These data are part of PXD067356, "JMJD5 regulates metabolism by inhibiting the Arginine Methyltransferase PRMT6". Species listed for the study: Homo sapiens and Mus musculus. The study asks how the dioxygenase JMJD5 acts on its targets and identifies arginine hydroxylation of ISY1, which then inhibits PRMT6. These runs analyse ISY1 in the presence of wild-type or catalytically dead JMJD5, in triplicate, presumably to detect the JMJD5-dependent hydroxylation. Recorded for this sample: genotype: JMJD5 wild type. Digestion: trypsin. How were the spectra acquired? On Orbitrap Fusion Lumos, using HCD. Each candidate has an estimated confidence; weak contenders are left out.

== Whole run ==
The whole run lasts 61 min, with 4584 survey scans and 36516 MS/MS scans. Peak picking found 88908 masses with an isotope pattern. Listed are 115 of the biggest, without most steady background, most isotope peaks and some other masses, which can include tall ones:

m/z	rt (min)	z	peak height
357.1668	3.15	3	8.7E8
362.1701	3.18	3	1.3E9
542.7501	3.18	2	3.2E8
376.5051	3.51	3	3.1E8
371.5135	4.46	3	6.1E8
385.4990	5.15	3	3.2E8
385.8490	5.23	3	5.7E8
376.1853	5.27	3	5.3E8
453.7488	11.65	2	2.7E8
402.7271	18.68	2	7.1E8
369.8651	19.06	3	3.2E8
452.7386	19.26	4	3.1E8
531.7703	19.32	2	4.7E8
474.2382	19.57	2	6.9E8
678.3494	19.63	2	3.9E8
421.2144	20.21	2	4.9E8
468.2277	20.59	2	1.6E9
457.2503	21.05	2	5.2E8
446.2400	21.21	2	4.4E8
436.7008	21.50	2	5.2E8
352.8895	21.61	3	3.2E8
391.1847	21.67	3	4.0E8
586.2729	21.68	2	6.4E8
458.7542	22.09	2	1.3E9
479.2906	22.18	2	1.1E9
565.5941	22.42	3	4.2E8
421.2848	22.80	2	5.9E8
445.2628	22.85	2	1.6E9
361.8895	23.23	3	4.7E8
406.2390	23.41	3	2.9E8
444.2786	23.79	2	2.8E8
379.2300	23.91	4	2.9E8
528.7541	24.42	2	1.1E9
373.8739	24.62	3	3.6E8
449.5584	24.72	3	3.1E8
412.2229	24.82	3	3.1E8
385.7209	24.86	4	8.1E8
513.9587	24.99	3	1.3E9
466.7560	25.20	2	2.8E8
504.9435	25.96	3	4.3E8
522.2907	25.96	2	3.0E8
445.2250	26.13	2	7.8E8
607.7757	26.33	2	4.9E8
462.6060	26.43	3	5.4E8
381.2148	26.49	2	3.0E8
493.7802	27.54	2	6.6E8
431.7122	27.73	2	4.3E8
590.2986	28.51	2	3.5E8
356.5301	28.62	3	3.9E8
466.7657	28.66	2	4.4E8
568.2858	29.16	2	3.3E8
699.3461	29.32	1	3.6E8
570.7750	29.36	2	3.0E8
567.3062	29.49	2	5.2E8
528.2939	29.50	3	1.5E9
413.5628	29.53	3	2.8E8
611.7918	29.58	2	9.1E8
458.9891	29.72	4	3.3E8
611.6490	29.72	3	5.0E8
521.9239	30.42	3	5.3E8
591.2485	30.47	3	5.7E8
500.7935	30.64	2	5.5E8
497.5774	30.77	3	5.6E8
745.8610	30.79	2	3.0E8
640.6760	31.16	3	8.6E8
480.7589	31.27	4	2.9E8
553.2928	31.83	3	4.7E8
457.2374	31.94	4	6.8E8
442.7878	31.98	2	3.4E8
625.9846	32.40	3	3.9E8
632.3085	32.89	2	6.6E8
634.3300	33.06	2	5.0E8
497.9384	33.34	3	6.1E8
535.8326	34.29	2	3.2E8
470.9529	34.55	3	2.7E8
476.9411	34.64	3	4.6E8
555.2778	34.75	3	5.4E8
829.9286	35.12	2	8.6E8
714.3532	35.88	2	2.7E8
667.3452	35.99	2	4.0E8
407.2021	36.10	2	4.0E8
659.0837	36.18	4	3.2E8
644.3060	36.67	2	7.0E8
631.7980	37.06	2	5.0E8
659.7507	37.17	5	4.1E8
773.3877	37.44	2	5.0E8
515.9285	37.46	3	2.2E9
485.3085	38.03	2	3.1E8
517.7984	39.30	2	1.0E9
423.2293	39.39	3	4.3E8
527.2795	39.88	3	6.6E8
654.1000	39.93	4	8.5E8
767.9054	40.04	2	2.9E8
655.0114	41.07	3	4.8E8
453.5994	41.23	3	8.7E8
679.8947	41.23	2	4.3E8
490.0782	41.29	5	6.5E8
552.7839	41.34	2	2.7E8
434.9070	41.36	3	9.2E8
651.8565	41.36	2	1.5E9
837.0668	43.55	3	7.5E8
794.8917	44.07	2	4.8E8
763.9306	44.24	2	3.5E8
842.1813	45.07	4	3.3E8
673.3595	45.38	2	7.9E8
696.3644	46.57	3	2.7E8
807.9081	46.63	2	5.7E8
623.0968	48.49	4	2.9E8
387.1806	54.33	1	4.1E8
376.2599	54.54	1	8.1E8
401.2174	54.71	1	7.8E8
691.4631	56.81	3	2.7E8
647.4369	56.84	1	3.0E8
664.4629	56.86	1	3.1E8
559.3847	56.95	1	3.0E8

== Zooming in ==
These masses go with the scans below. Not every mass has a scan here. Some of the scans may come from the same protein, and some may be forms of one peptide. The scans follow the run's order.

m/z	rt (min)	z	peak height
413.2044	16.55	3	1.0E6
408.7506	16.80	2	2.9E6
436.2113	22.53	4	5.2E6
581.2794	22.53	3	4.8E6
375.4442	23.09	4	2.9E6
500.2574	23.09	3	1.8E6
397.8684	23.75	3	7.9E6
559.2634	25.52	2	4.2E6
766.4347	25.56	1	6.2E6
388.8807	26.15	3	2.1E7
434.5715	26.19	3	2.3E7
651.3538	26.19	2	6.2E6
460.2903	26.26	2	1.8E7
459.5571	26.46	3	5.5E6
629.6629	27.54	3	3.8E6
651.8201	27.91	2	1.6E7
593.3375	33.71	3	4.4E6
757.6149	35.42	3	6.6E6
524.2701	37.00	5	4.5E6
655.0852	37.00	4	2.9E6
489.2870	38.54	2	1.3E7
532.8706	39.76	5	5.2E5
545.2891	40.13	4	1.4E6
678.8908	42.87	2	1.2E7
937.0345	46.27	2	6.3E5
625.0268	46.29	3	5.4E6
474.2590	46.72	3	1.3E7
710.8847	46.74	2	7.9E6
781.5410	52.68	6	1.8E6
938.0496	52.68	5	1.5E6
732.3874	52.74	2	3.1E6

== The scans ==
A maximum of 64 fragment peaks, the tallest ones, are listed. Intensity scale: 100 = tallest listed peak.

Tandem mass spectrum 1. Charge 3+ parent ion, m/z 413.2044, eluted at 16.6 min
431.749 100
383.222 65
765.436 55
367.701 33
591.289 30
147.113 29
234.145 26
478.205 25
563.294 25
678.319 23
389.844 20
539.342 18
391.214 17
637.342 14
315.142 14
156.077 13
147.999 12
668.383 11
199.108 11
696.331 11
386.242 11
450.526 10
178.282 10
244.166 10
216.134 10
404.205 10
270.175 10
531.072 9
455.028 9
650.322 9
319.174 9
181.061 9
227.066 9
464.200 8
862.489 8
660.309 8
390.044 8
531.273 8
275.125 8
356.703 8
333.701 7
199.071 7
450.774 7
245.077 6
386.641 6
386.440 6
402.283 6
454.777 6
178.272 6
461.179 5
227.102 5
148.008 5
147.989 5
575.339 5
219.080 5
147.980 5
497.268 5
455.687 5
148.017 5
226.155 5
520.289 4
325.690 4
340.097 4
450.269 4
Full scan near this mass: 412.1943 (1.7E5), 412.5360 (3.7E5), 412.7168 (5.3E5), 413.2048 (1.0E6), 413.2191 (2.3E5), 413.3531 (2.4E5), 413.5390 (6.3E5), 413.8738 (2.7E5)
Plausible peptides:
1. EDMPPEHVRK (prob. 0.99)
Peak identities:
y1	147.113
y3	402.283
y4	539.342
y4++	270.175
y5	668.383
y6	765.436
y6++	383.222
y7	862.489
y7++	431.749
y8++	497.268
b2	245.077
y5-H2O++	325.690
b2-H2O	227.066

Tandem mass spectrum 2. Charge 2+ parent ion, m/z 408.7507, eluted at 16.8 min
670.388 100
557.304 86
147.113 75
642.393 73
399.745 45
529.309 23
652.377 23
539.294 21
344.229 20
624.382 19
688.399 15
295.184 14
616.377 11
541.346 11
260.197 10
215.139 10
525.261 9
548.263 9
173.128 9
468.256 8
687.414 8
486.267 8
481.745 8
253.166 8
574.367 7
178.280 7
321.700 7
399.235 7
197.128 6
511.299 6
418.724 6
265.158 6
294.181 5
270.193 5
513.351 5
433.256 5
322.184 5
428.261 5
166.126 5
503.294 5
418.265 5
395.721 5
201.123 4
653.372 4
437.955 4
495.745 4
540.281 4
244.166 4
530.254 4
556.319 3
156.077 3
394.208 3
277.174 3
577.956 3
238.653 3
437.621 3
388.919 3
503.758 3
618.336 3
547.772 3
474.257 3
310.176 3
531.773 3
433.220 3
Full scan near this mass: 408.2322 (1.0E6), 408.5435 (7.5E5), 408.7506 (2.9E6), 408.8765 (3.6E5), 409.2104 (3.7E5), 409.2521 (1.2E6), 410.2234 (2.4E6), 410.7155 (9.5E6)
Plausible peptides:
1. ELRSALK (prob. 0.90)
Peak identities:
y1	147.113
y2	260.197
y4	418.265
y5	574.367
y6++	344.229
b3	399.235
b4	486.267
b5	557.304
b6	670.388
y4-NH3++	201.123
b4-H2O	468.256
b5-H2O	539.294
b5-NH3	540.281
b6-H2O	652.377
a2	215.139
a5	529.309
a6	642.393
precursor-H2O++	399.745
int LR	270.193
int LRSA	428.261

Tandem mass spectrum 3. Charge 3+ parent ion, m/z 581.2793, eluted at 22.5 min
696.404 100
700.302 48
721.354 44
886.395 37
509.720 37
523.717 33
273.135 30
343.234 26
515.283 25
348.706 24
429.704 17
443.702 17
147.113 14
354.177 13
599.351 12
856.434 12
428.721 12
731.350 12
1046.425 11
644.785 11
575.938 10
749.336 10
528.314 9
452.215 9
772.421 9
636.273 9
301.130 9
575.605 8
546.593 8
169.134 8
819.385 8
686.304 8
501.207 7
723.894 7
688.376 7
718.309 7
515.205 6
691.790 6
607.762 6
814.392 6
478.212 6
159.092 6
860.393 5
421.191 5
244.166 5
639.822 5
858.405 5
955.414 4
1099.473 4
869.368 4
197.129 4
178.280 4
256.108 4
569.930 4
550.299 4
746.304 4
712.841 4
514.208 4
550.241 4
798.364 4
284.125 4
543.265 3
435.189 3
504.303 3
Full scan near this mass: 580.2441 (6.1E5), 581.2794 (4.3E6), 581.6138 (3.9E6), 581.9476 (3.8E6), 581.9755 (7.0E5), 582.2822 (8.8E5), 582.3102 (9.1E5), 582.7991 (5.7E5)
Plausible peptides:
1. NWYREHC[Carbamidomethyl]PAGQPVK (prob. 0.99)
Peak identities:
y1	147.113
y3	343.234
y5	528.314
y6	599.351
y7	696.404
y7++	348.706
y8	856.434
y8++	428.721
y11++	639.822
y12++	721.354
y13++	814.392
y13+++	543.265
b2	301.130
b5	749.336
b6	886.395
b6++	443.702
b7	1046.425
b7++	523.717
b9++	607.762
b10++	636.273
b11++	700.302
b13++	798.364
y12-NH3++	712.841
b6-NH3	869.368
b6-NH3++	435.189
b7-NH3++	515.205
b11-NH3++	691.790
a2	273.135
a6	858.405
precursor-NH3+++	575.605
int PV-CO	169.134
int PV	197.129
int PAGQ	354.177
int PAGQPV	550.299
immonium W	159.092
precursor-NH3+++ isotope	575.938

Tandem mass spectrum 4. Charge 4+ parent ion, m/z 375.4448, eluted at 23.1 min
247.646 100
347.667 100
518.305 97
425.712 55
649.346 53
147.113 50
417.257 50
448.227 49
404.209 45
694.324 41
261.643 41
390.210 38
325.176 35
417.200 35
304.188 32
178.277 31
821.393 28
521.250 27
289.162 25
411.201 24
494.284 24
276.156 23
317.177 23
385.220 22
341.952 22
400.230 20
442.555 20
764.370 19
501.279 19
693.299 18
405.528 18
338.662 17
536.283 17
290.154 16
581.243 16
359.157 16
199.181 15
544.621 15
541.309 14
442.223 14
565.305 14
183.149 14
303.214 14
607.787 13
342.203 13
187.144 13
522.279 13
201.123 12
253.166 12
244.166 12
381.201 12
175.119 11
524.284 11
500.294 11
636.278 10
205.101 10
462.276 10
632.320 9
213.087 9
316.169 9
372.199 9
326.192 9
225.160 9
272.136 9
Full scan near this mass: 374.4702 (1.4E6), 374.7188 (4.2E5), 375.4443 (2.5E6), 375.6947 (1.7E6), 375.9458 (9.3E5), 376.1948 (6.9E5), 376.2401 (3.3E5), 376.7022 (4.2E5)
Plausible peptides:
1. [Carbamyl]-IIRDHGDMTNRK (prob. 0.85)
Peak identities:
y1	147.113
y2	303.214
y3	417.257
y4	518.305
y5	649.346
y5++	325.176
y6	764.370
y7	821.393
y7++	411.201
y11+++	448.227
b4	541.309
b7++	425.712
y3-NH3	400.230
y4-H2O	500.294
y4-NH3	501.279
y5-NH3	632.320
y5-H2O++	316.169
b4-NH3	524.284
b7-NH3++	417.200
int TNR	372.199
int IRD	385.220
int IRDH	522.279

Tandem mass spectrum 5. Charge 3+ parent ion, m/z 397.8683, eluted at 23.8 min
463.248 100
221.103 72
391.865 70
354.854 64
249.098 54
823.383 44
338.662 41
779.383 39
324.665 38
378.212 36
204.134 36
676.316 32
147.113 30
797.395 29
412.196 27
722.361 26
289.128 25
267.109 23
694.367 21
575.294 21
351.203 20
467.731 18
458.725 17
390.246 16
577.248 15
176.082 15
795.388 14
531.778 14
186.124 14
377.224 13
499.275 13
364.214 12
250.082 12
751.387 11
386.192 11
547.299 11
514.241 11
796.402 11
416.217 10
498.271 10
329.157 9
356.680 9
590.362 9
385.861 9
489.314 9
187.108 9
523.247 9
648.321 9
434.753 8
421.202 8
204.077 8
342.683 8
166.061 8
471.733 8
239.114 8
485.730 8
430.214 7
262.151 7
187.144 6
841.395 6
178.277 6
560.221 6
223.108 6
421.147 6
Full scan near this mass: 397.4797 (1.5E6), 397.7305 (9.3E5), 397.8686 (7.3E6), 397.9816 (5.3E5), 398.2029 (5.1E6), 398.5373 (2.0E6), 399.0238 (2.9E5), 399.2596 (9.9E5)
Plausible peptides:
1. EHGDRVFFGK (prob. 0.99)
Peak identities:
y1	147.113
y2	204.134
y3	351.203
y4	498.271
y6++	377.224
y8++	463.248
y9++	531.778
y9+++	354.854
b2	267.109
b7	841.395
b7++	421.202
b9++	523.247
y2-H2O	186.124
y2-NH3	187.108
b2-H2O	249.098
b4-H2O	421.147
b5-H2O	577.248
b5-H2O++	289.128
b6-H2O	676.316
b6-H2O++	338.662
b7-H2O	823.383
b7-H2O++	412.196
b8-H2O++	485.730
b9-H2O++	514.241
a2	239.114
precursor-H2O+++	391.865
int GDR	329.157

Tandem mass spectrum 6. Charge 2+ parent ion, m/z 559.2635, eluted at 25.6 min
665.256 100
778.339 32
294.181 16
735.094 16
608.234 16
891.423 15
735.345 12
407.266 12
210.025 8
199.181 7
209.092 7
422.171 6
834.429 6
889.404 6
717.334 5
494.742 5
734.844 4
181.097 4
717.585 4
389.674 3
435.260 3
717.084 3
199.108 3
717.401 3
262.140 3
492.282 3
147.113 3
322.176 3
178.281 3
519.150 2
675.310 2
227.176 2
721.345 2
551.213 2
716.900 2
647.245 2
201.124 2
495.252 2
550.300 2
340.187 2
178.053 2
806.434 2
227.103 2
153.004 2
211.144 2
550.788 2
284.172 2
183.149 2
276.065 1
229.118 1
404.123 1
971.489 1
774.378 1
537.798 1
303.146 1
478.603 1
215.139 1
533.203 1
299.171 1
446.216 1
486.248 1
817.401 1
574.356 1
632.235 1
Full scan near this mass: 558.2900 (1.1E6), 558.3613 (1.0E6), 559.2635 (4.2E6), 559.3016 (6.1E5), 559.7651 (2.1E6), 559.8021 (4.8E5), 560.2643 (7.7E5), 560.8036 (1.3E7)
Plausible peptides:
1. EPLLGGEC[Carbamidomethyl]DK (prob. 0.99)
Peak identities:
y1	147.113
y2	262.140
y3	422.171
y4	551.213
y5	608.234
y6	665.256
y7	778.339
y7++	389.674
y8	891.423
y8++	446.216
y9++	494.742
b2	227.103
b3	340.187
y4-H2O	533.203
y6-H2O	647.245
b2-H2O	209.092
b3-H2O	322.176
b4-H2O	435.260
b5-H2O	492.282
a2	199.108
int PL-CO	183.149
int LL-CO	199.181
int PL	211.144
int LL	227.176
int C[Carbamidomethyl]D	276.065
int GGEC[Carbamidomethyl]	404.123

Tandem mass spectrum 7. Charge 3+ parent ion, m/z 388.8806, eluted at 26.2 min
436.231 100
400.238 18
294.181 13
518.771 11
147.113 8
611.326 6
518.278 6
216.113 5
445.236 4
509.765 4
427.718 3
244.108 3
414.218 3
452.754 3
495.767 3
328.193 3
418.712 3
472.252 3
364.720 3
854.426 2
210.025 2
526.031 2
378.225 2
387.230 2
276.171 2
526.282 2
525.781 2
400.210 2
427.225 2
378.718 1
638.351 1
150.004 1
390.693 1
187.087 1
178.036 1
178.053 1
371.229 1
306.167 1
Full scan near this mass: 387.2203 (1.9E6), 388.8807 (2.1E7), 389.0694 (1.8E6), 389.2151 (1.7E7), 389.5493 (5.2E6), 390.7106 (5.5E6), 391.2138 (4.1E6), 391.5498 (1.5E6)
Plausible peptides:
1. GWRVRTDFK (prob. 0.99)
Peak identities:
y1	147.113
y2	294.181
b2	244.108
b3	400.210
b5++	328.193
b6++	378.718
b7++	436.231
b8++	509.765
y2-H2O	276.171
y7-NH3++	452.754
b5-NH3	638.351
b7-NH3	854.426
b7-H2O++	427.225
b7-NH3++	427.718
a2	216.113
int VRTD	472.252

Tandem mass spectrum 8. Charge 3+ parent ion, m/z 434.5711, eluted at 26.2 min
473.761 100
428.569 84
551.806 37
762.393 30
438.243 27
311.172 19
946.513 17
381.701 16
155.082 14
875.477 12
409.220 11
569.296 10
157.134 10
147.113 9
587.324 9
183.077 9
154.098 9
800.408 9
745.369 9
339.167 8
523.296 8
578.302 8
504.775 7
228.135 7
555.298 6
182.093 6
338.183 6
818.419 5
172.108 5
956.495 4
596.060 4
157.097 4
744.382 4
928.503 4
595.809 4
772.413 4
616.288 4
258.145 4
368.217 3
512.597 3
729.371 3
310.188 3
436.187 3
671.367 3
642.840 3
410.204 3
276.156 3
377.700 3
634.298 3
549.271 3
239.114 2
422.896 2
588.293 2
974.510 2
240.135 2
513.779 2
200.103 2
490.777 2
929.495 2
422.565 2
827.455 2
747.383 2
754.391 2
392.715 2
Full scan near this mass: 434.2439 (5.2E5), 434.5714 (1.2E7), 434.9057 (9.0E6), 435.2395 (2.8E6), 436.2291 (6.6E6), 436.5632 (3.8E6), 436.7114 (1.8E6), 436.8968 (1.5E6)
Plausible peptides:
1. QAGVAIGRLC[Carbamidomethyl]EK (prob. 0.99)
Peak identities:
y1	147.113
y2	276.156
y3	436.187
y4	549.271
y6	762.393
y6++	381.701
y7	875.477
y7++	438.243
y8	946.513
y8++	473.761
y9++	523.296
y10++	551.806
y11++	587.324
b2	200.103
b10++	513.779
b11++	578.302
y2-H2O	258.145
y6-H2O	744.382
y6-NH3	745.369
y8-H2O	928.503
y8-NH3	929.495
b2-H2O	182.093
b2-NH3	183.077
b3-H2O	239.114
b4-H2O	338.183
b4-NH3	339.167
b5-H2O	409.220
b5-NH3	410.204
b8-H2O++	368.217
b10-H2O++	504.775
b11-H2O++	569.296
a2	172.108
precursor-H2O+++	428.569
int GV	157.097
int AGV	228.135

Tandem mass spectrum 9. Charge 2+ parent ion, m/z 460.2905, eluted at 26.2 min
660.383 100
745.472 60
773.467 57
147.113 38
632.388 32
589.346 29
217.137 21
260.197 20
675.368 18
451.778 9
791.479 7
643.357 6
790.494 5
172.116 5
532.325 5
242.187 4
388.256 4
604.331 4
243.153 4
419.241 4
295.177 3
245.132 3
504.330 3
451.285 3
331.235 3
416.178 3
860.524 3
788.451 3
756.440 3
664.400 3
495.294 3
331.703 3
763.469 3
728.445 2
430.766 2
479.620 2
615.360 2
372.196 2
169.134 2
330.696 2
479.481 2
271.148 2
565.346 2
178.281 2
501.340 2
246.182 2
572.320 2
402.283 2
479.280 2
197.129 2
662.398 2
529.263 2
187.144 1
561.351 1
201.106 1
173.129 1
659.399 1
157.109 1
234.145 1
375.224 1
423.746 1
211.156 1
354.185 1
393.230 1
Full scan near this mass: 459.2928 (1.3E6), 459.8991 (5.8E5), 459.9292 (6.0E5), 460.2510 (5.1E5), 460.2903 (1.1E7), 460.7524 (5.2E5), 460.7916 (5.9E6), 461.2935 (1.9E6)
Plausible peptides:
1. RVYLGALK (prob. 0.99)
Peak identities:
y1	147.113
y2	260.197
y3	331.235
y4	388.256
y5	501.340
y6	664.400
y7	763.469
b3	419.241
b4	532.325
b5	589.346
b5++	295.177
b6	660.383
b6++	330.696
b7	773.467
y2-H2O	242.187
b5-NH3	572.320
b6-NH3	643.357
b7-NH3	756.440
a4	504.330
a5	561.351
a6	632.388
a7	745.472
precursor-H2O++	451.285
precursor-NH3++	451.778

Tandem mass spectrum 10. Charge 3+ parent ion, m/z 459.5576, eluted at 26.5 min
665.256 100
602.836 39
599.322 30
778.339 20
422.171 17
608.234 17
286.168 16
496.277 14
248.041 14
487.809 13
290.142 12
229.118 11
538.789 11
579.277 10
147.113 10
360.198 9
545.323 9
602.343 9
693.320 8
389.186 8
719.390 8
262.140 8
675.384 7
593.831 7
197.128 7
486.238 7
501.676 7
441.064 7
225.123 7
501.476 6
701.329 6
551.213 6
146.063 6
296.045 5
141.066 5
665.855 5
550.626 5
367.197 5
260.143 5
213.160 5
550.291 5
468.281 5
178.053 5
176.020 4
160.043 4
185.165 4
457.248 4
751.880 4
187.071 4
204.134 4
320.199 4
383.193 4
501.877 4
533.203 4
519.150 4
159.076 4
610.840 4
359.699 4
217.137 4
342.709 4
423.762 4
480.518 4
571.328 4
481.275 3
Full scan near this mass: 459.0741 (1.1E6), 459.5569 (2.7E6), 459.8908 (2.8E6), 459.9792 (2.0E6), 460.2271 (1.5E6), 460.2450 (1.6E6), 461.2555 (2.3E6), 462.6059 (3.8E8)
Against scan 6, the neutral mass is about 259.14 Da heavier. The peaks in common include scan 6's y1, y2, y3, y4, y5, y6 and y7. Moved by the same mass: scan 6's b2 to 486.238 (b4 here), b3 to 599.322 (b5 here).
Plausible peptides:
1. MKEPLLGGEC[Carbamidomethyl]DK (prob. 0.99)
Peak identities:
y1	147.113
y2	262.140
y3	422.171
y4	551.213
y5	608.234
y6	665.256
y7	778.339
b2	260.143
b3	389.186
b4	486.238
b5	599.322
y4-H2O	533.203
a5	571.328
int KEPL	468.281

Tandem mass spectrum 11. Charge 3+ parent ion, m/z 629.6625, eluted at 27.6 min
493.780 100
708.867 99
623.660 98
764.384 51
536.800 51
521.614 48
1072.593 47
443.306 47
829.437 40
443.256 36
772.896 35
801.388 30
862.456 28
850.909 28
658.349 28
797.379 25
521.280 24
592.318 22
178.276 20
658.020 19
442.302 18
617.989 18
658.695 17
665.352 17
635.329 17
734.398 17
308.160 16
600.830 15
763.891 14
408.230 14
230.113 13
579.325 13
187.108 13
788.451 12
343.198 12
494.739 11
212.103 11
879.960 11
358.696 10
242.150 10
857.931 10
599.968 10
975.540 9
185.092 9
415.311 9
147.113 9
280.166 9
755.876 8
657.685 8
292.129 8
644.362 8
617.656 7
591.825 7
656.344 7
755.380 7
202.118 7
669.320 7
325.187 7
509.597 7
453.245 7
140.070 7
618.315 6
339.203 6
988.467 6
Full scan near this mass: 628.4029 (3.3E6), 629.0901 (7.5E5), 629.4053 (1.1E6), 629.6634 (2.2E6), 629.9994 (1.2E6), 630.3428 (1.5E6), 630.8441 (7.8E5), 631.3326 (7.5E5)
Plausible peptides:
1. QTLQSEQPLQVARC[Carbamidomethyl]TK (prob. 0.99)
Peak identities:
y1	147.113
y5	635.329
y6	734.398
y7	862.456
y8	975.540
y9	1072.593
y9++	536.800
y10++	600.830
y11++	665.352
y12++	708.867
y13++	772.896
y14++	829.437
y15++	879.960
b2	230.113
b3	343.198
y6-H2O++	358.696
y10-H2O++	591.825
y10-NH3++	592.318
y11-H2O++	656.344
y13-H2O++	763.891
y13-NH3++	764.384
b2-H2O	212.103
b3-H2O	325.187
b4-H2O	453.245
b6-H2O	669.320
b7-H2O	797.379
a2	202.118
precursor-H2O+++	623.660
int LQ	242.150
int QPL	339.203

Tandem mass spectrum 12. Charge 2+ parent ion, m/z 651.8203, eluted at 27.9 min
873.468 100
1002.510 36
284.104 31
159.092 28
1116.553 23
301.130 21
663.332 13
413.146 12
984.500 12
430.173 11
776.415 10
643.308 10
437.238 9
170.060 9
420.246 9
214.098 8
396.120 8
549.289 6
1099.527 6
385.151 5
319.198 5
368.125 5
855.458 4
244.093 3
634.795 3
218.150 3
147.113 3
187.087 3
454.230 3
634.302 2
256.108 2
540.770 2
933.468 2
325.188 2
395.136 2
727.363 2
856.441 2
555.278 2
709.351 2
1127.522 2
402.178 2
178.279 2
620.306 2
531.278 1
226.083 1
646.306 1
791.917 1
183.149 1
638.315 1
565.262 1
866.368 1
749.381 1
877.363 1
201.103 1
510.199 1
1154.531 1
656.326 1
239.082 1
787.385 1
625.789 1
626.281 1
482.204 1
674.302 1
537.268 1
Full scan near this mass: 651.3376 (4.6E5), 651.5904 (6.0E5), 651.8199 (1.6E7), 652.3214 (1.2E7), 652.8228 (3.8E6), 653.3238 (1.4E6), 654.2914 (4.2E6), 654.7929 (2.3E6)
Plausible peptides:
1. WNEPLNETTAK (prob. 0.99)
Peak identities:
y1	147.113
y2	218.150
y3	319.198
y4	420.246
y5	549.289
y6	663.332
y7	776.415
y8	873.468
y8++	437.238
y9	1002.510
y10	1116.553
b2	301.130
b3	430.173
y5-H2O	531.278
y6-NH3	646.306
y8-H2O	855.458
y8-NH3	856.441
y9-H2O	984.500
y10-NH3	1099.527
b2-NH3	284.104
b3-NH3	413.146
b4-NH3	510.199
b7-NH3	866.368
a3	402.178
precursor-NH3++	643.308
int NE-H2O	226.083
int NE	244.093
int PLN	325.188
int NEPL	454.230
int PLNET	555.278
int PLNETT	656.326
immonium W	159.092

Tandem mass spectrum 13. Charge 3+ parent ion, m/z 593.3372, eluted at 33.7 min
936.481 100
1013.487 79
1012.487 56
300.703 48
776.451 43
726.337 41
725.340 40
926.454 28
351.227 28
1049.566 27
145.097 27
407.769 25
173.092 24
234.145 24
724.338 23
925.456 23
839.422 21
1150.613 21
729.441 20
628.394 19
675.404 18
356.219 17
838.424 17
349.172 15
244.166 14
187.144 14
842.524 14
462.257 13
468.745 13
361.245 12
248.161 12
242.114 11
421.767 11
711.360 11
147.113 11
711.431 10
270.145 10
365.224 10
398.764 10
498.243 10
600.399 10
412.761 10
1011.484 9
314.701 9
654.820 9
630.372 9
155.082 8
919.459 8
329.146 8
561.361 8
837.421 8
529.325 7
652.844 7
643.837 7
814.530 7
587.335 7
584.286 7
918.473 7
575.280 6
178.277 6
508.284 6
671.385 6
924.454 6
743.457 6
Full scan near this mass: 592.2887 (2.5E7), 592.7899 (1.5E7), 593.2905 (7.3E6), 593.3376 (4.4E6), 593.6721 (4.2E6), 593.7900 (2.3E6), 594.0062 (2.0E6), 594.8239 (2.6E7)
Plausible peptides:
1. RKPFVTIC[Carbamidomethyl]TNSILTK (prob. 0.99)
Peak identities:
y1	147.113
y2	248.161
y3	361.245
y5	561.361
y6	675.404
y7	776.451
y8	936.481
y8++	468.745
y9	1049.566
y10	1150.613
b4	529.325
b5	628.394
b5++	314.701
b6	729.441
b6++	365.224
b7	842.524
b7++	421.767
b11++	652.844
y8-H2O	918.473
y8-NH3	919.459
b6-H2O	711.431
b6-H2O++	356.219
b7-H2O++	412.761
b11-H2O++	643.837
a5	600.399
a7	814.530
precursor-H2O+++	587.335
Probable second peptide in the scan: ATSSLMMLDSK/2 at m/z 592.29, with b2 173.092, y2 234.145, y3 349.172, y4 462.257, y6 724.338, y7 837.421, y8 924.454, y9 1011.484

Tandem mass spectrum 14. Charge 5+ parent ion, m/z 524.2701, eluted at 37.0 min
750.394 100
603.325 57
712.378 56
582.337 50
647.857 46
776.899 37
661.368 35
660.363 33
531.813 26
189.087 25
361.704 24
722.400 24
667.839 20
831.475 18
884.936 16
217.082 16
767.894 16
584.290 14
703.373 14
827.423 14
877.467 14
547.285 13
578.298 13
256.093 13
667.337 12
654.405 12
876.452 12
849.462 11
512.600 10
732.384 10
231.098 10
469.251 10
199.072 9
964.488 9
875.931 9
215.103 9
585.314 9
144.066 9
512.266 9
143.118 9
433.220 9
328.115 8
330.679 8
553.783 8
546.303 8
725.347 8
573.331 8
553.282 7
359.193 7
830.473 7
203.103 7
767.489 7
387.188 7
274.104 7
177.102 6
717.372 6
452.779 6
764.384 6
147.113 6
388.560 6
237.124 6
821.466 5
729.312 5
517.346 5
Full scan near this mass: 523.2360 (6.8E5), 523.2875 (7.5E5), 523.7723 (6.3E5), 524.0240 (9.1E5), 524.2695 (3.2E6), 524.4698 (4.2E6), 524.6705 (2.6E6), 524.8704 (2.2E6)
Plausible peptides:
1. ERFLGFVDTEEMTGTHLHRTIK (prob. 0.99)
Peak identities:
y1	147.113
y4	517.346
y5	654.405
y6	767.489
y7++	452.779
y9++	531.813
y10++	582.337
y10+++	388.560
y11++	647.857
y12++	712.378
y13++	776.899
y14++	827.423
y15++	884.936
b3	433.220
b4	546.303
b5	603.325
b6	750.394
b7	849.462
b8	964.488
y10-H2O++	573.331
y12-H2O++	703.373
y13-H2O++	767.894
y15-H2O++	875.931
b5-H2O	585.314
b6-H2O	732.384
a6	722.400
a7	821.466
int DT-CO	189.087
int DT-H2O	199.072
int TE-CO	203.103
int VD	215.103
int DT	217.082
int TE	231.098

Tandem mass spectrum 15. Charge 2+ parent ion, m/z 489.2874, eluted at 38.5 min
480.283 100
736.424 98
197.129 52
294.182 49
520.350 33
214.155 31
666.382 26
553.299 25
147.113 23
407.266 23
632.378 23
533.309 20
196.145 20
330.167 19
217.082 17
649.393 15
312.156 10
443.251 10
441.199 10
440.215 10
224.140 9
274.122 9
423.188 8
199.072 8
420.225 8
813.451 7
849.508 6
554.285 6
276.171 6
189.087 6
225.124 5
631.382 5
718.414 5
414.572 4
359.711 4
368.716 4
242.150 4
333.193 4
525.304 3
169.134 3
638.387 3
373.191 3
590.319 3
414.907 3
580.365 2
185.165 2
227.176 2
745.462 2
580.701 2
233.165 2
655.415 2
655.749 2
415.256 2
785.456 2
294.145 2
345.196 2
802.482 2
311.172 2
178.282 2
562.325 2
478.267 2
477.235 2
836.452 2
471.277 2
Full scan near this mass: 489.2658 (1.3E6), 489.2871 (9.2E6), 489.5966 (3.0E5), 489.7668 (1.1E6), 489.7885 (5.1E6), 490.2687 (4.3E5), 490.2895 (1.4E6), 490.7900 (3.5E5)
Plausible peptides:
1. QISELLFK (prob. 0.99)
Peak identities:
y1	147.113
y2	294.182
y3	407.266
y4	520.350
y5	649.393
y6	736.424
y6++	368.716
y7	849.508
b2	242.150
y2-H2O	276.171
y5-H2O	631.382
y6-H2O	718.414
y6-H2O++	359.711
b2-H2O	224.140
b2-NH3	225.124
b3-H2O	311.172
b3-NH3	312.156
b4-H2O	440.215
b4-NH3	441.199
b5-H2O	553.299
b5-NH3	554.285
b6-H2O	666.382
b7-H2O	813.451
a2	214.155
precursor-H2O++	480.283
int SE-CO	189.087
int SE-H2O	199.072
int SE	217.082
int LL	227.176
int ISE	330.167
int ISEL	443.251

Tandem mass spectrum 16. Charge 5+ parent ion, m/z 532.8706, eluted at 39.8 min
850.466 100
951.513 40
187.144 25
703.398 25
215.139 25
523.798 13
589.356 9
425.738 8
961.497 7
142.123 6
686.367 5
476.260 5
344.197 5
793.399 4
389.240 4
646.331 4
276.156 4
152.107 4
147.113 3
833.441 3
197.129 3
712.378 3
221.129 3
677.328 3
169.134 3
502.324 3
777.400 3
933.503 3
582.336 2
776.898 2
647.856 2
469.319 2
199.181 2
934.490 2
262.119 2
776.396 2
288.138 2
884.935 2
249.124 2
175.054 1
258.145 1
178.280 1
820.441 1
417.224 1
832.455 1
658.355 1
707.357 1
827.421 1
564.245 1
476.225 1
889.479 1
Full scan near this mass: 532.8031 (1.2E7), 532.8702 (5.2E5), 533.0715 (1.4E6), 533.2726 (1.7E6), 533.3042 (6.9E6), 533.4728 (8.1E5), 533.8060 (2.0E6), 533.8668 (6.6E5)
Plausible peptides:
1. [Carbamyl]-ERFLGFVDTEEMTGTHLHRTIK (prob. 0.30)
Peak identities:
y1	147.113
y10++	582.336
y11++	647.856
y12++	712.378
y13++	776.898
y14++	827.421
y15++	884.935
b3	476.225
b5	646.331
b6	793.399
y13++ isotope	777.400

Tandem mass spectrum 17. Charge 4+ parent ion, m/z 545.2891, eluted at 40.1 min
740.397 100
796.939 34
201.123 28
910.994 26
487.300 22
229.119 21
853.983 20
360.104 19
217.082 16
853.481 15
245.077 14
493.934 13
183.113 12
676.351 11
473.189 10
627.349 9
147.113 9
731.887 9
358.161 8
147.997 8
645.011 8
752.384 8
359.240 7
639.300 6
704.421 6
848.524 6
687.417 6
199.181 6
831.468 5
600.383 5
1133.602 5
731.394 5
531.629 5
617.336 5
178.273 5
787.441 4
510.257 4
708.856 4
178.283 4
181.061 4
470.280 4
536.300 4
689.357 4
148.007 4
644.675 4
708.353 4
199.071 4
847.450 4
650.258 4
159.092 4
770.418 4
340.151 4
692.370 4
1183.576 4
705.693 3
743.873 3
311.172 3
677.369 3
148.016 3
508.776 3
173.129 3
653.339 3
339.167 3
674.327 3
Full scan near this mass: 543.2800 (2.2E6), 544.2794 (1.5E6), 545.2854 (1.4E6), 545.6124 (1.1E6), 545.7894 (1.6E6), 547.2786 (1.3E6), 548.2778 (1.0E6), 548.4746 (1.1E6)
Plausible peptides:
1. LDEDIIPELRFYRHYAK (prob. 0.90)
Peak identities:
y1	147.113
y9++	627.349
y11++	740.397
y11+++	493.934
y12++	796.939
y12+++	531.629
y13++	853.481
y14++	910.994
b2	229.119
b3	358.161
b4	473.189
y11-H2O++	731.394
y11-NH3++	731.887
b3-H2O	340.151
a2	201.123
int DE-CO	217.082
int DE	245.077
int DED	360.104
y13++ isotope	853.983

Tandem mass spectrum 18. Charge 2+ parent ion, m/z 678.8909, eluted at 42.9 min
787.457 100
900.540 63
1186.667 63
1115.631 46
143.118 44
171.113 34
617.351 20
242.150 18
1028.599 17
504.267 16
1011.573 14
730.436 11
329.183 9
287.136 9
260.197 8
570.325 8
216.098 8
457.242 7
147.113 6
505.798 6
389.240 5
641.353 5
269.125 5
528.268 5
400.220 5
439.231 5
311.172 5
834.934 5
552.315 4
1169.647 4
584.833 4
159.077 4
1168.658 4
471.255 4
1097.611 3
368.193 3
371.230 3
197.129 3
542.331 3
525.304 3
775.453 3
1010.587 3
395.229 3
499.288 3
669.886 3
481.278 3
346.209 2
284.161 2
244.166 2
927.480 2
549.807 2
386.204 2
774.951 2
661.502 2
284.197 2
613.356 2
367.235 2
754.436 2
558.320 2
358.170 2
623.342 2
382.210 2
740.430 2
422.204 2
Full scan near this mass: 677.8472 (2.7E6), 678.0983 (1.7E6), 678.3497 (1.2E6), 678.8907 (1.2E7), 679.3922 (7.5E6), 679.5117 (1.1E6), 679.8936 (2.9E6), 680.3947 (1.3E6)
Plausible peptides:
1. AVASQLGLLDEIK (prob. 0.99)
Peak identities:
y1	147.113
y2	260.197
y3	389.240
y4	504.267
y5	617.351
y6	730.436
y7	787.457
y8	900.540
y9	1028.599
y10	1115.631
y10++	558.320
y11	1186.667
b2	171.113
b3	242.150
b4	329.183
b5	457.242
b6	570.325
b8	740.430
y3-H2O	371.230
y9-H2O	1010.587
y9-NH3	1011.573
y9-H2O++	505.798
y10-H2O	1097.611
y10-NH3++	549.807
y11-H2O	1168.658
y11-NH3	1169.647
y11-H2O++	584.833
b4-H2O	311.172
b5-H2O	439.231
b6-H2O	552.315
a2	143.118
a6	542.331
precursor-H2O++	669.886
int AS	159.077
int SQ	216.098
int ASQ-H2O	269.125
int LGL	284.197
int ASQ	287.136
int VASQ	386.204
int ASQL	400.220

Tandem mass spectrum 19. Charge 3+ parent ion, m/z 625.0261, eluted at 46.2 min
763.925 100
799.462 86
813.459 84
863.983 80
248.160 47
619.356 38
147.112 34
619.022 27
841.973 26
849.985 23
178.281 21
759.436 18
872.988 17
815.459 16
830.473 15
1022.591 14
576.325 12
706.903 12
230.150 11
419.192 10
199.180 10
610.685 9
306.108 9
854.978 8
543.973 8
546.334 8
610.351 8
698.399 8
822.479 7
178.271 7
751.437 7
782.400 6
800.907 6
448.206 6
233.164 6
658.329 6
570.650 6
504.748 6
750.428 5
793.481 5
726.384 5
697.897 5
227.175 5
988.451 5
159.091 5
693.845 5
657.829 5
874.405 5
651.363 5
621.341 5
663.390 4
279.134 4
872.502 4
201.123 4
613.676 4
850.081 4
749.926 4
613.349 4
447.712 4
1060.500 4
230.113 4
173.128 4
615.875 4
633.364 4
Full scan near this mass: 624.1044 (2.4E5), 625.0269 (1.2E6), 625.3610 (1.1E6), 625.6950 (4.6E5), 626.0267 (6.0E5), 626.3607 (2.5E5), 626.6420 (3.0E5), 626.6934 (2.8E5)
Plausible peptides:
1. [Acetyl]-ALPRLTGALRSFSNVTK (prob. 0.99)
Peak identities:
y1	147.112
y2	248.160
y7	782.400
b7	751.437
b8	822.479
b10++	546.334
b12++	663.390
b13++	706.903
b14++	763.925
b15++	813.459
b16++	863.983
y2-H2O	230.150
y15-NH3++	815.459
b13-H2O++	697.897
b16-H2O++	854.978
precursor-H2O+++	619.022
precursor-NH3+++	619.356
int VT-CO	173.128
int VT	201.123
int TGA	230.113
b13-H2O++ isotope	698.399

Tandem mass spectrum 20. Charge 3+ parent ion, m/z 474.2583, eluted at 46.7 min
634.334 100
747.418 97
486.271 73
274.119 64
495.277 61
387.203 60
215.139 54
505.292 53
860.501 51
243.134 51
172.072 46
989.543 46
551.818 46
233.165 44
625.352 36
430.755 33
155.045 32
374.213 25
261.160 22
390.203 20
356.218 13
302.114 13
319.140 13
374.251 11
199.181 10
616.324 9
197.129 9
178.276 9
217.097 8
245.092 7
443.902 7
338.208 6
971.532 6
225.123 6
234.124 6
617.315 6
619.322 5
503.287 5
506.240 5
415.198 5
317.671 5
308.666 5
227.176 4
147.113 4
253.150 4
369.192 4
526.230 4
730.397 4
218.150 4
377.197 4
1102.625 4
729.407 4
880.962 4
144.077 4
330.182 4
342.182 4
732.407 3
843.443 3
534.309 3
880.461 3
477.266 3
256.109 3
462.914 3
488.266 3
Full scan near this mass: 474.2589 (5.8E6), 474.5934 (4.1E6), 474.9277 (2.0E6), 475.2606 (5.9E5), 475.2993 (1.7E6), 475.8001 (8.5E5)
Plausible peptides:
1. GNFLELLEMRAK (prob. 0.99)
Peak identities:
y1	147.113
y2	218.150
y3	374.251
y4	505.292
y4++	253.150
y5	634.334
y5++	317.671
y6	747.418
y6++	374.213
y7	860.501
y7++	430.755
y8	989.543
y8++	495.277
y9	1102.625
y9++	551.818
y10++	625.352
b2	172.072
b3	319.140
y4-NH3	488.266
y5-H2O	616.324
y5-H2O++	308.666
y6-H2O	729.407
y6-NH3	730.397
y8-H2O	971.532
y8-H2O++	486.271
b2-NH3	155.045
b3-NH3	302.114
b4-NH3	415.198
a2	144.077
int LL-CO	199.181
int LE-CO	215.139
int LE-H2O	225.123
int LL	227.176
int FL-CO	233.165
int LE	243.134
int FL	261.160
int LEL-H2O	338.208
int LEL	356.218
int FLE	390.203
int FLEL	503.287

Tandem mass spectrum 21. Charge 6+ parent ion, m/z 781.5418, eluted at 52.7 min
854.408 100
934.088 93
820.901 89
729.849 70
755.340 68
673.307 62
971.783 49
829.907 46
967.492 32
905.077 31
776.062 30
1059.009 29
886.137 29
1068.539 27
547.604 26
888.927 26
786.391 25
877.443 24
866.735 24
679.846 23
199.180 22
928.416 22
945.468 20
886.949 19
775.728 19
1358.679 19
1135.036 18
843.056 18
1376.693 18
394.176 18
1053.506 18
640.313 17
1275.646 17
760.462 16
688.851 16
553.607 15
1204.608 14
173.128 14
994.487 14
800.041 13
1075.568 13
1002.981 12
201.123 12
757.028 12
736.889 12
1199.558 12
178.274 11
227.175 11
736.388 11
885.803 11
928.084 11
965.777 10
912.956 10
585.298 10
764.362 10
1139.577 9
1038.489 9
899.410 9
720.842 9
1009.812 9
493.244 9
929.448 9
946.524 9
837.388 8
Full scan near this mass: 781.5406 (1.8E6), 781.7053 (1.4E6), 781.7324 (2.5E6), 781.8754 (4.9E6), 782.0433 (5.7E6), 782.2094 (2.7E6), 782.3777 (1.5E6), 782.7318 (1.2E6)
Plausible peptides:
1. DRLKPEC[Carbamidomethyl]STEELLSILSDAEEYTDLPVRHNEDHMNSELAK (prob. 0.90)
Peak identities:
y8	929.448
y15++	888.927
y16++	945.468
y17++	1002.981
y18++	1053.506
y19++	1135.036
y19+++	757.028
y20++	1199.558
y20+++	800.041
y21+++	843.056
y22+++	866.735
y23+++	905.077
y24+++	934.088
y25+++	971.783
y27+++	1038.489
b11++	673.307
b12++	729.849
b13++	786.391
b14++	829.907
b14+++	553.607
y2-NH3	201.123
b12-H2O++	720.842
b14-H2O++	820.901
b15-H2O++	877.443
int LL-CO	199.180
int LL	227.175
Probable second peptide in the scan: KIIEYIGEEEATLVDFVC[Carbamidomethyl]SK/3 at m/z 781.73, with y3 394.176, y4 493.244, y5 640.313, y6 755.340, b6 760.462, y7 854.408, b8 946.524, y8 967.492, y9 1068.539, b9 1075.568, y10 1139.577, b10 1204.608, b11 1275.646, b12 1376.693

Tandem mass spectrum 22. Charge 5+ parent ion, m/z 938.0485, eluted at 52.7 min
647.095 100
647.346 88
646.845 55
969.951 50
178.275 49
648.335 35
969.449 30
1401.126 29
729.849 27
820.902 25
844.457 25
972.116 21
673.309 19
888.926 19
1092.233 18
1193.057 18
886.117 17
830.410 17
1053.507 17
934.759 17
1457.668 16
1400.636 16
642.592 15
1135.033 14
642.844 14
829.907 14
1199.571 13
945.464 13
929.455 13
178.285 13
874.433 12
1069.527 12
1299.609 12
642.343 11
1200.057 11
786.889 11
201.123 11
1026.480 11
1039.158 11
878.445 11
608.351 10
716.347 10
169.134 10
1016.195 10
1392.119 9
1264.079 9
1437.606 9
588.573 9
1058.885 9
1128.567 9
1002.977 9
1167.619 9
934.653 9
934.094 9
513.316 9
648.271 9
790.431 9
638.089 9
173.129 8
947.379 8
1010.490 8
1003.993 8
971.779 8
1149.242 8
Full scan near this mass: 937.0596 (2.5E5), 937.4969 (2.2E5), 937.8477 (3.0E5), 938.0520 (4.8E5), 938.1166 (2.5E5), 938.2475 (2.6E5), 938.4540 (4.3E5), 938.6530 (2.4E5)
Plausible peptides:
1. DRLKPEC[Carbamidomethyl]STEELLSILSDAEEYTDLPVRHNEDHMNSELAK isolated at M+2 (prob. 0.90)
Peak identities:
y8	929.455
y15++	888.926
y16++	945.464
y17++	1002.977
y18++	1053.507
y19++	1135.033
y20++	1199.571
y21++	1264.079
y22++	1299.609
y24++	1400.636
y24+++	934.094
y25+++	971.779
b4	513.316
b11++	673.309
b12++	729.849
b14++	829.907
y2-NH3	201.123
y9-H2O	1026.480
y24-NH3++	1392.119
b8-NH3	969.449
b9-H2O	1069.527
b14-H2O++	820.902
b21-NH3++	1200.057
b14++ isotope	830.410
y25+++ isotope	972.116
y24++ isotope	1401.126

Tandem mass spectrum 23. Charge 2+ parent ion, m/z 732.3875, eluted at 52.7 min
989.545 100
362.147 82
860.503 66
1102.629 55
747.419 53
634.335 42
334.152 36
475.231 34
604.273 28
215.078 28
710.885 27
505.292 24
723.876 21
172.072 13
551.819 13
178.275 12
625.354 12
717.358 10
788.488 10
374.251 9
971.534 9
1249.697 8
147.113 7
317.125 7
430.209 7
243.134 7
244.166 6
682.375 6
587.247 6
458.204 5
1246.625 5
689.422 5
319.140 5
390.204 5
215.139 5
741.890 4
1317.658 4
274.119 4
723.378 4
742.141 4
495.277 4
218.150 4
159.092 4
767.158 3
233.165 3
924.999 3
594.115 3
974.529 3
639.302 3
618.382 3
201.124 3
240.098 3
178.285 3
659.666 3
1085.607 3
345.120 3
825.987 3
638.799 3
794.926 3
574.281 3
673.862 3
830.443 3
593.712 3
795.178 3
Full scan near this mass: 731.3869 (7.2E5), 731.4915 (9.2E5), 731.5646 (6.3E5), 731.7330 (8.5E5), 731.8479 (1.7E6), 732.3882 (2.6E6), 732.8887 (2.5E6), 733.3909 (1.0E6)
Compared with scan 20, this peptide measures about 43.01 Da heavier. The peaks in common include that scan's y5, y6, y7, y8, y8++, y9, y9++ and y10++. Moved by the same mass: scan 20's b2 to 215.078, b3 to 362.147.
Plausible peptides:
1. [Carbamyl]-GNFLELLEMRAK (prob. 0.85)
Peak identities:
y1	147.113
y2	218.150
y3	374.251
y4	505.292
y5	634.335
y6	747.419
y7	860.503
y8	989.545
y8++	495.277
y9	1102.629
y9++	551.819
y10	1249.697
y10++	625.354
y11++	682.375
b2	215.078
b3	362.147
b4	475.231
b5	604.273
b6	717.358
b7	830.443
b10	1246.625
b11	1317.658
y2-NH3	201.124
y8-H2O	971.534
y9-NH3	1085.607
y11-NH3++	673.862
b3-NH3	345.120
b4-NH3	458.204
b5-NH3	587.247
a3	334.152
precursor-H2O++	723.378
precursor-NH3++	723.876
int LE-CO	215.139
int LE	243.134
int FLE	390.204

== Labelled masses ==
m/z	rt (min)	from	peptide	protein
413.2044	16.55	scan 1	EDMPPEHVRK	PRPF8
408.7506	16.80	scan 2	ELRSALK	ZMYM1
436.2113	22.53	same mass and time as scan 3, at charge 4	NWYREHC[Carbamidomethyl]PAGQPVK	PRPF8
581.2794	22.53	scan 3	NWYREHC[Carbamidomethyl]PAGQPVK	PRPF8
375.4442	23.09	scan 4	[Carbamyl]-IIRDHGDMTNRK	PRPF8
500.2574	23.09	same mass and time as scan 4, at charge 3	[Carbamyl]-IIRDHGDMTNRK	PRPF8
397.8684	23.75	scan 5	EHGDRVFFGK	ASCC3
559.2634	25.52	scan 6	EPLLGGEC[Carbamidomethyl]DK	ZMYM1
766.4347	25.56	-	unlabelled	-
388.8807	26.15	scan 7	GWRVRTDFK	PRPF8
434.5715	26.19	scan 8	QAGVAIGRLC[Carbamidomethyl]EK	PHF5A
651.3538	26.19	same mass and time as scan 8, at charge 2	QAGVAIGRLC[Carbamidomethyl]EK	PHF5A
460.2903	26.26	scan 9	RVYLGALK	PRPF8
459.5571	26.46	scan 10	MKEPLLGGEC[Carbamidomethyl]DK	ZMYM1
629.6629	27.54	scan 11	QTLQSEQPLQVARC[Carbamidomethyl]TK	PSMC2
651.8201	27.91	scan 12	WNEPLNETTAK	ZMYM1
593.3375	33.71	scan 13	RKPFVTIC[Carbamidomethyl]TNSILTK	ZMYM1
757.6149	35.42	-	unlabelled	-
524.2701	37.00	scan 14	ERFLGFVDTEEMTGTHLHRTIK	ZMYM1
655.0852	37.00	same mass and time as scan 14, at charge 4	ERFLGFVDTEEMTGTHLHRTIK	ZMYM1
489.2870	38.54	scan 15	QISELLFK	ZMYM1
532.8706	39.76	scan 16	[Carbamyl]-ERFLGFVDTEEMTGTHLHRTIK (only a guess)	ZMYM1, if the peptide is right
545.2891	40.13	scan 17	LDEDIIPELRFYRHYAK	ZMYM1
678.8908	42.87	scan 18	AVASQLGLLDEIK	ZMYM1
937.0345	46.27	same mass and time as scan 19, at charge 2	[Acetyl]-ALPRLTGALRSFSNVTK	ASCC3
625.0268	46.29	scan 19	[Acetyl]-ALPRLTGALRSFSNVTK	ASCC3
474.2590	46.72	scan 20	GNFLELLEMRAK	ZMYM1
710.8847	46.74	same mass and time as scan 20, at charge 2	GNFLELLEMRAK	ZMYM1
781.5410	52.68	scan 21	DRLKPEC[Carbamidomethyl]STEELLSILSDAEEYTDLPVRHNEDHMNSELAK	ASCC3
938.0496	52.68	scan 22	DRLKPEC[Carbamidomethyl]STEELLSILSDAEEYTDLPVRHNEDHMNSELAK isolated at M+2	ASCC3
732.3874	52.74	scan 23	[Carbamyl]-GNFLELLEMRAK	ZMYM1

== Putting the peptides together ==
- Scans 1, 3, 4, 7 and 9: 5 peptides of Pre-mRNA-processing-splicing factor 8 (PRPF8, Q6P2Q9). These scans cover residues 59-80, 86-93, 429-442 and 1435-1443 of its 2335 residues.
- Scans 2, 6, 10, 12, 13, 14, 15, 17, 18, 20 and 23: 10 peptides of Zinc finger MYM-type protein 1 (ZMYM1, Q5SVZ6). These scans cover residues 1-25, 175-189, 584-595, 677-698, 763-769, 993-1011 and 1019-1035 of its 1142 residues. Scan 16 may belong here too.
- Scans 5, 19, 21 and 22: 3 peptides of Activating signal cointegrator 1 complex subunit 3 (ASCC3, Q8N3C0). These scans cover residues 2-18, 156-165 and 1834-1873 of its 2202 residues.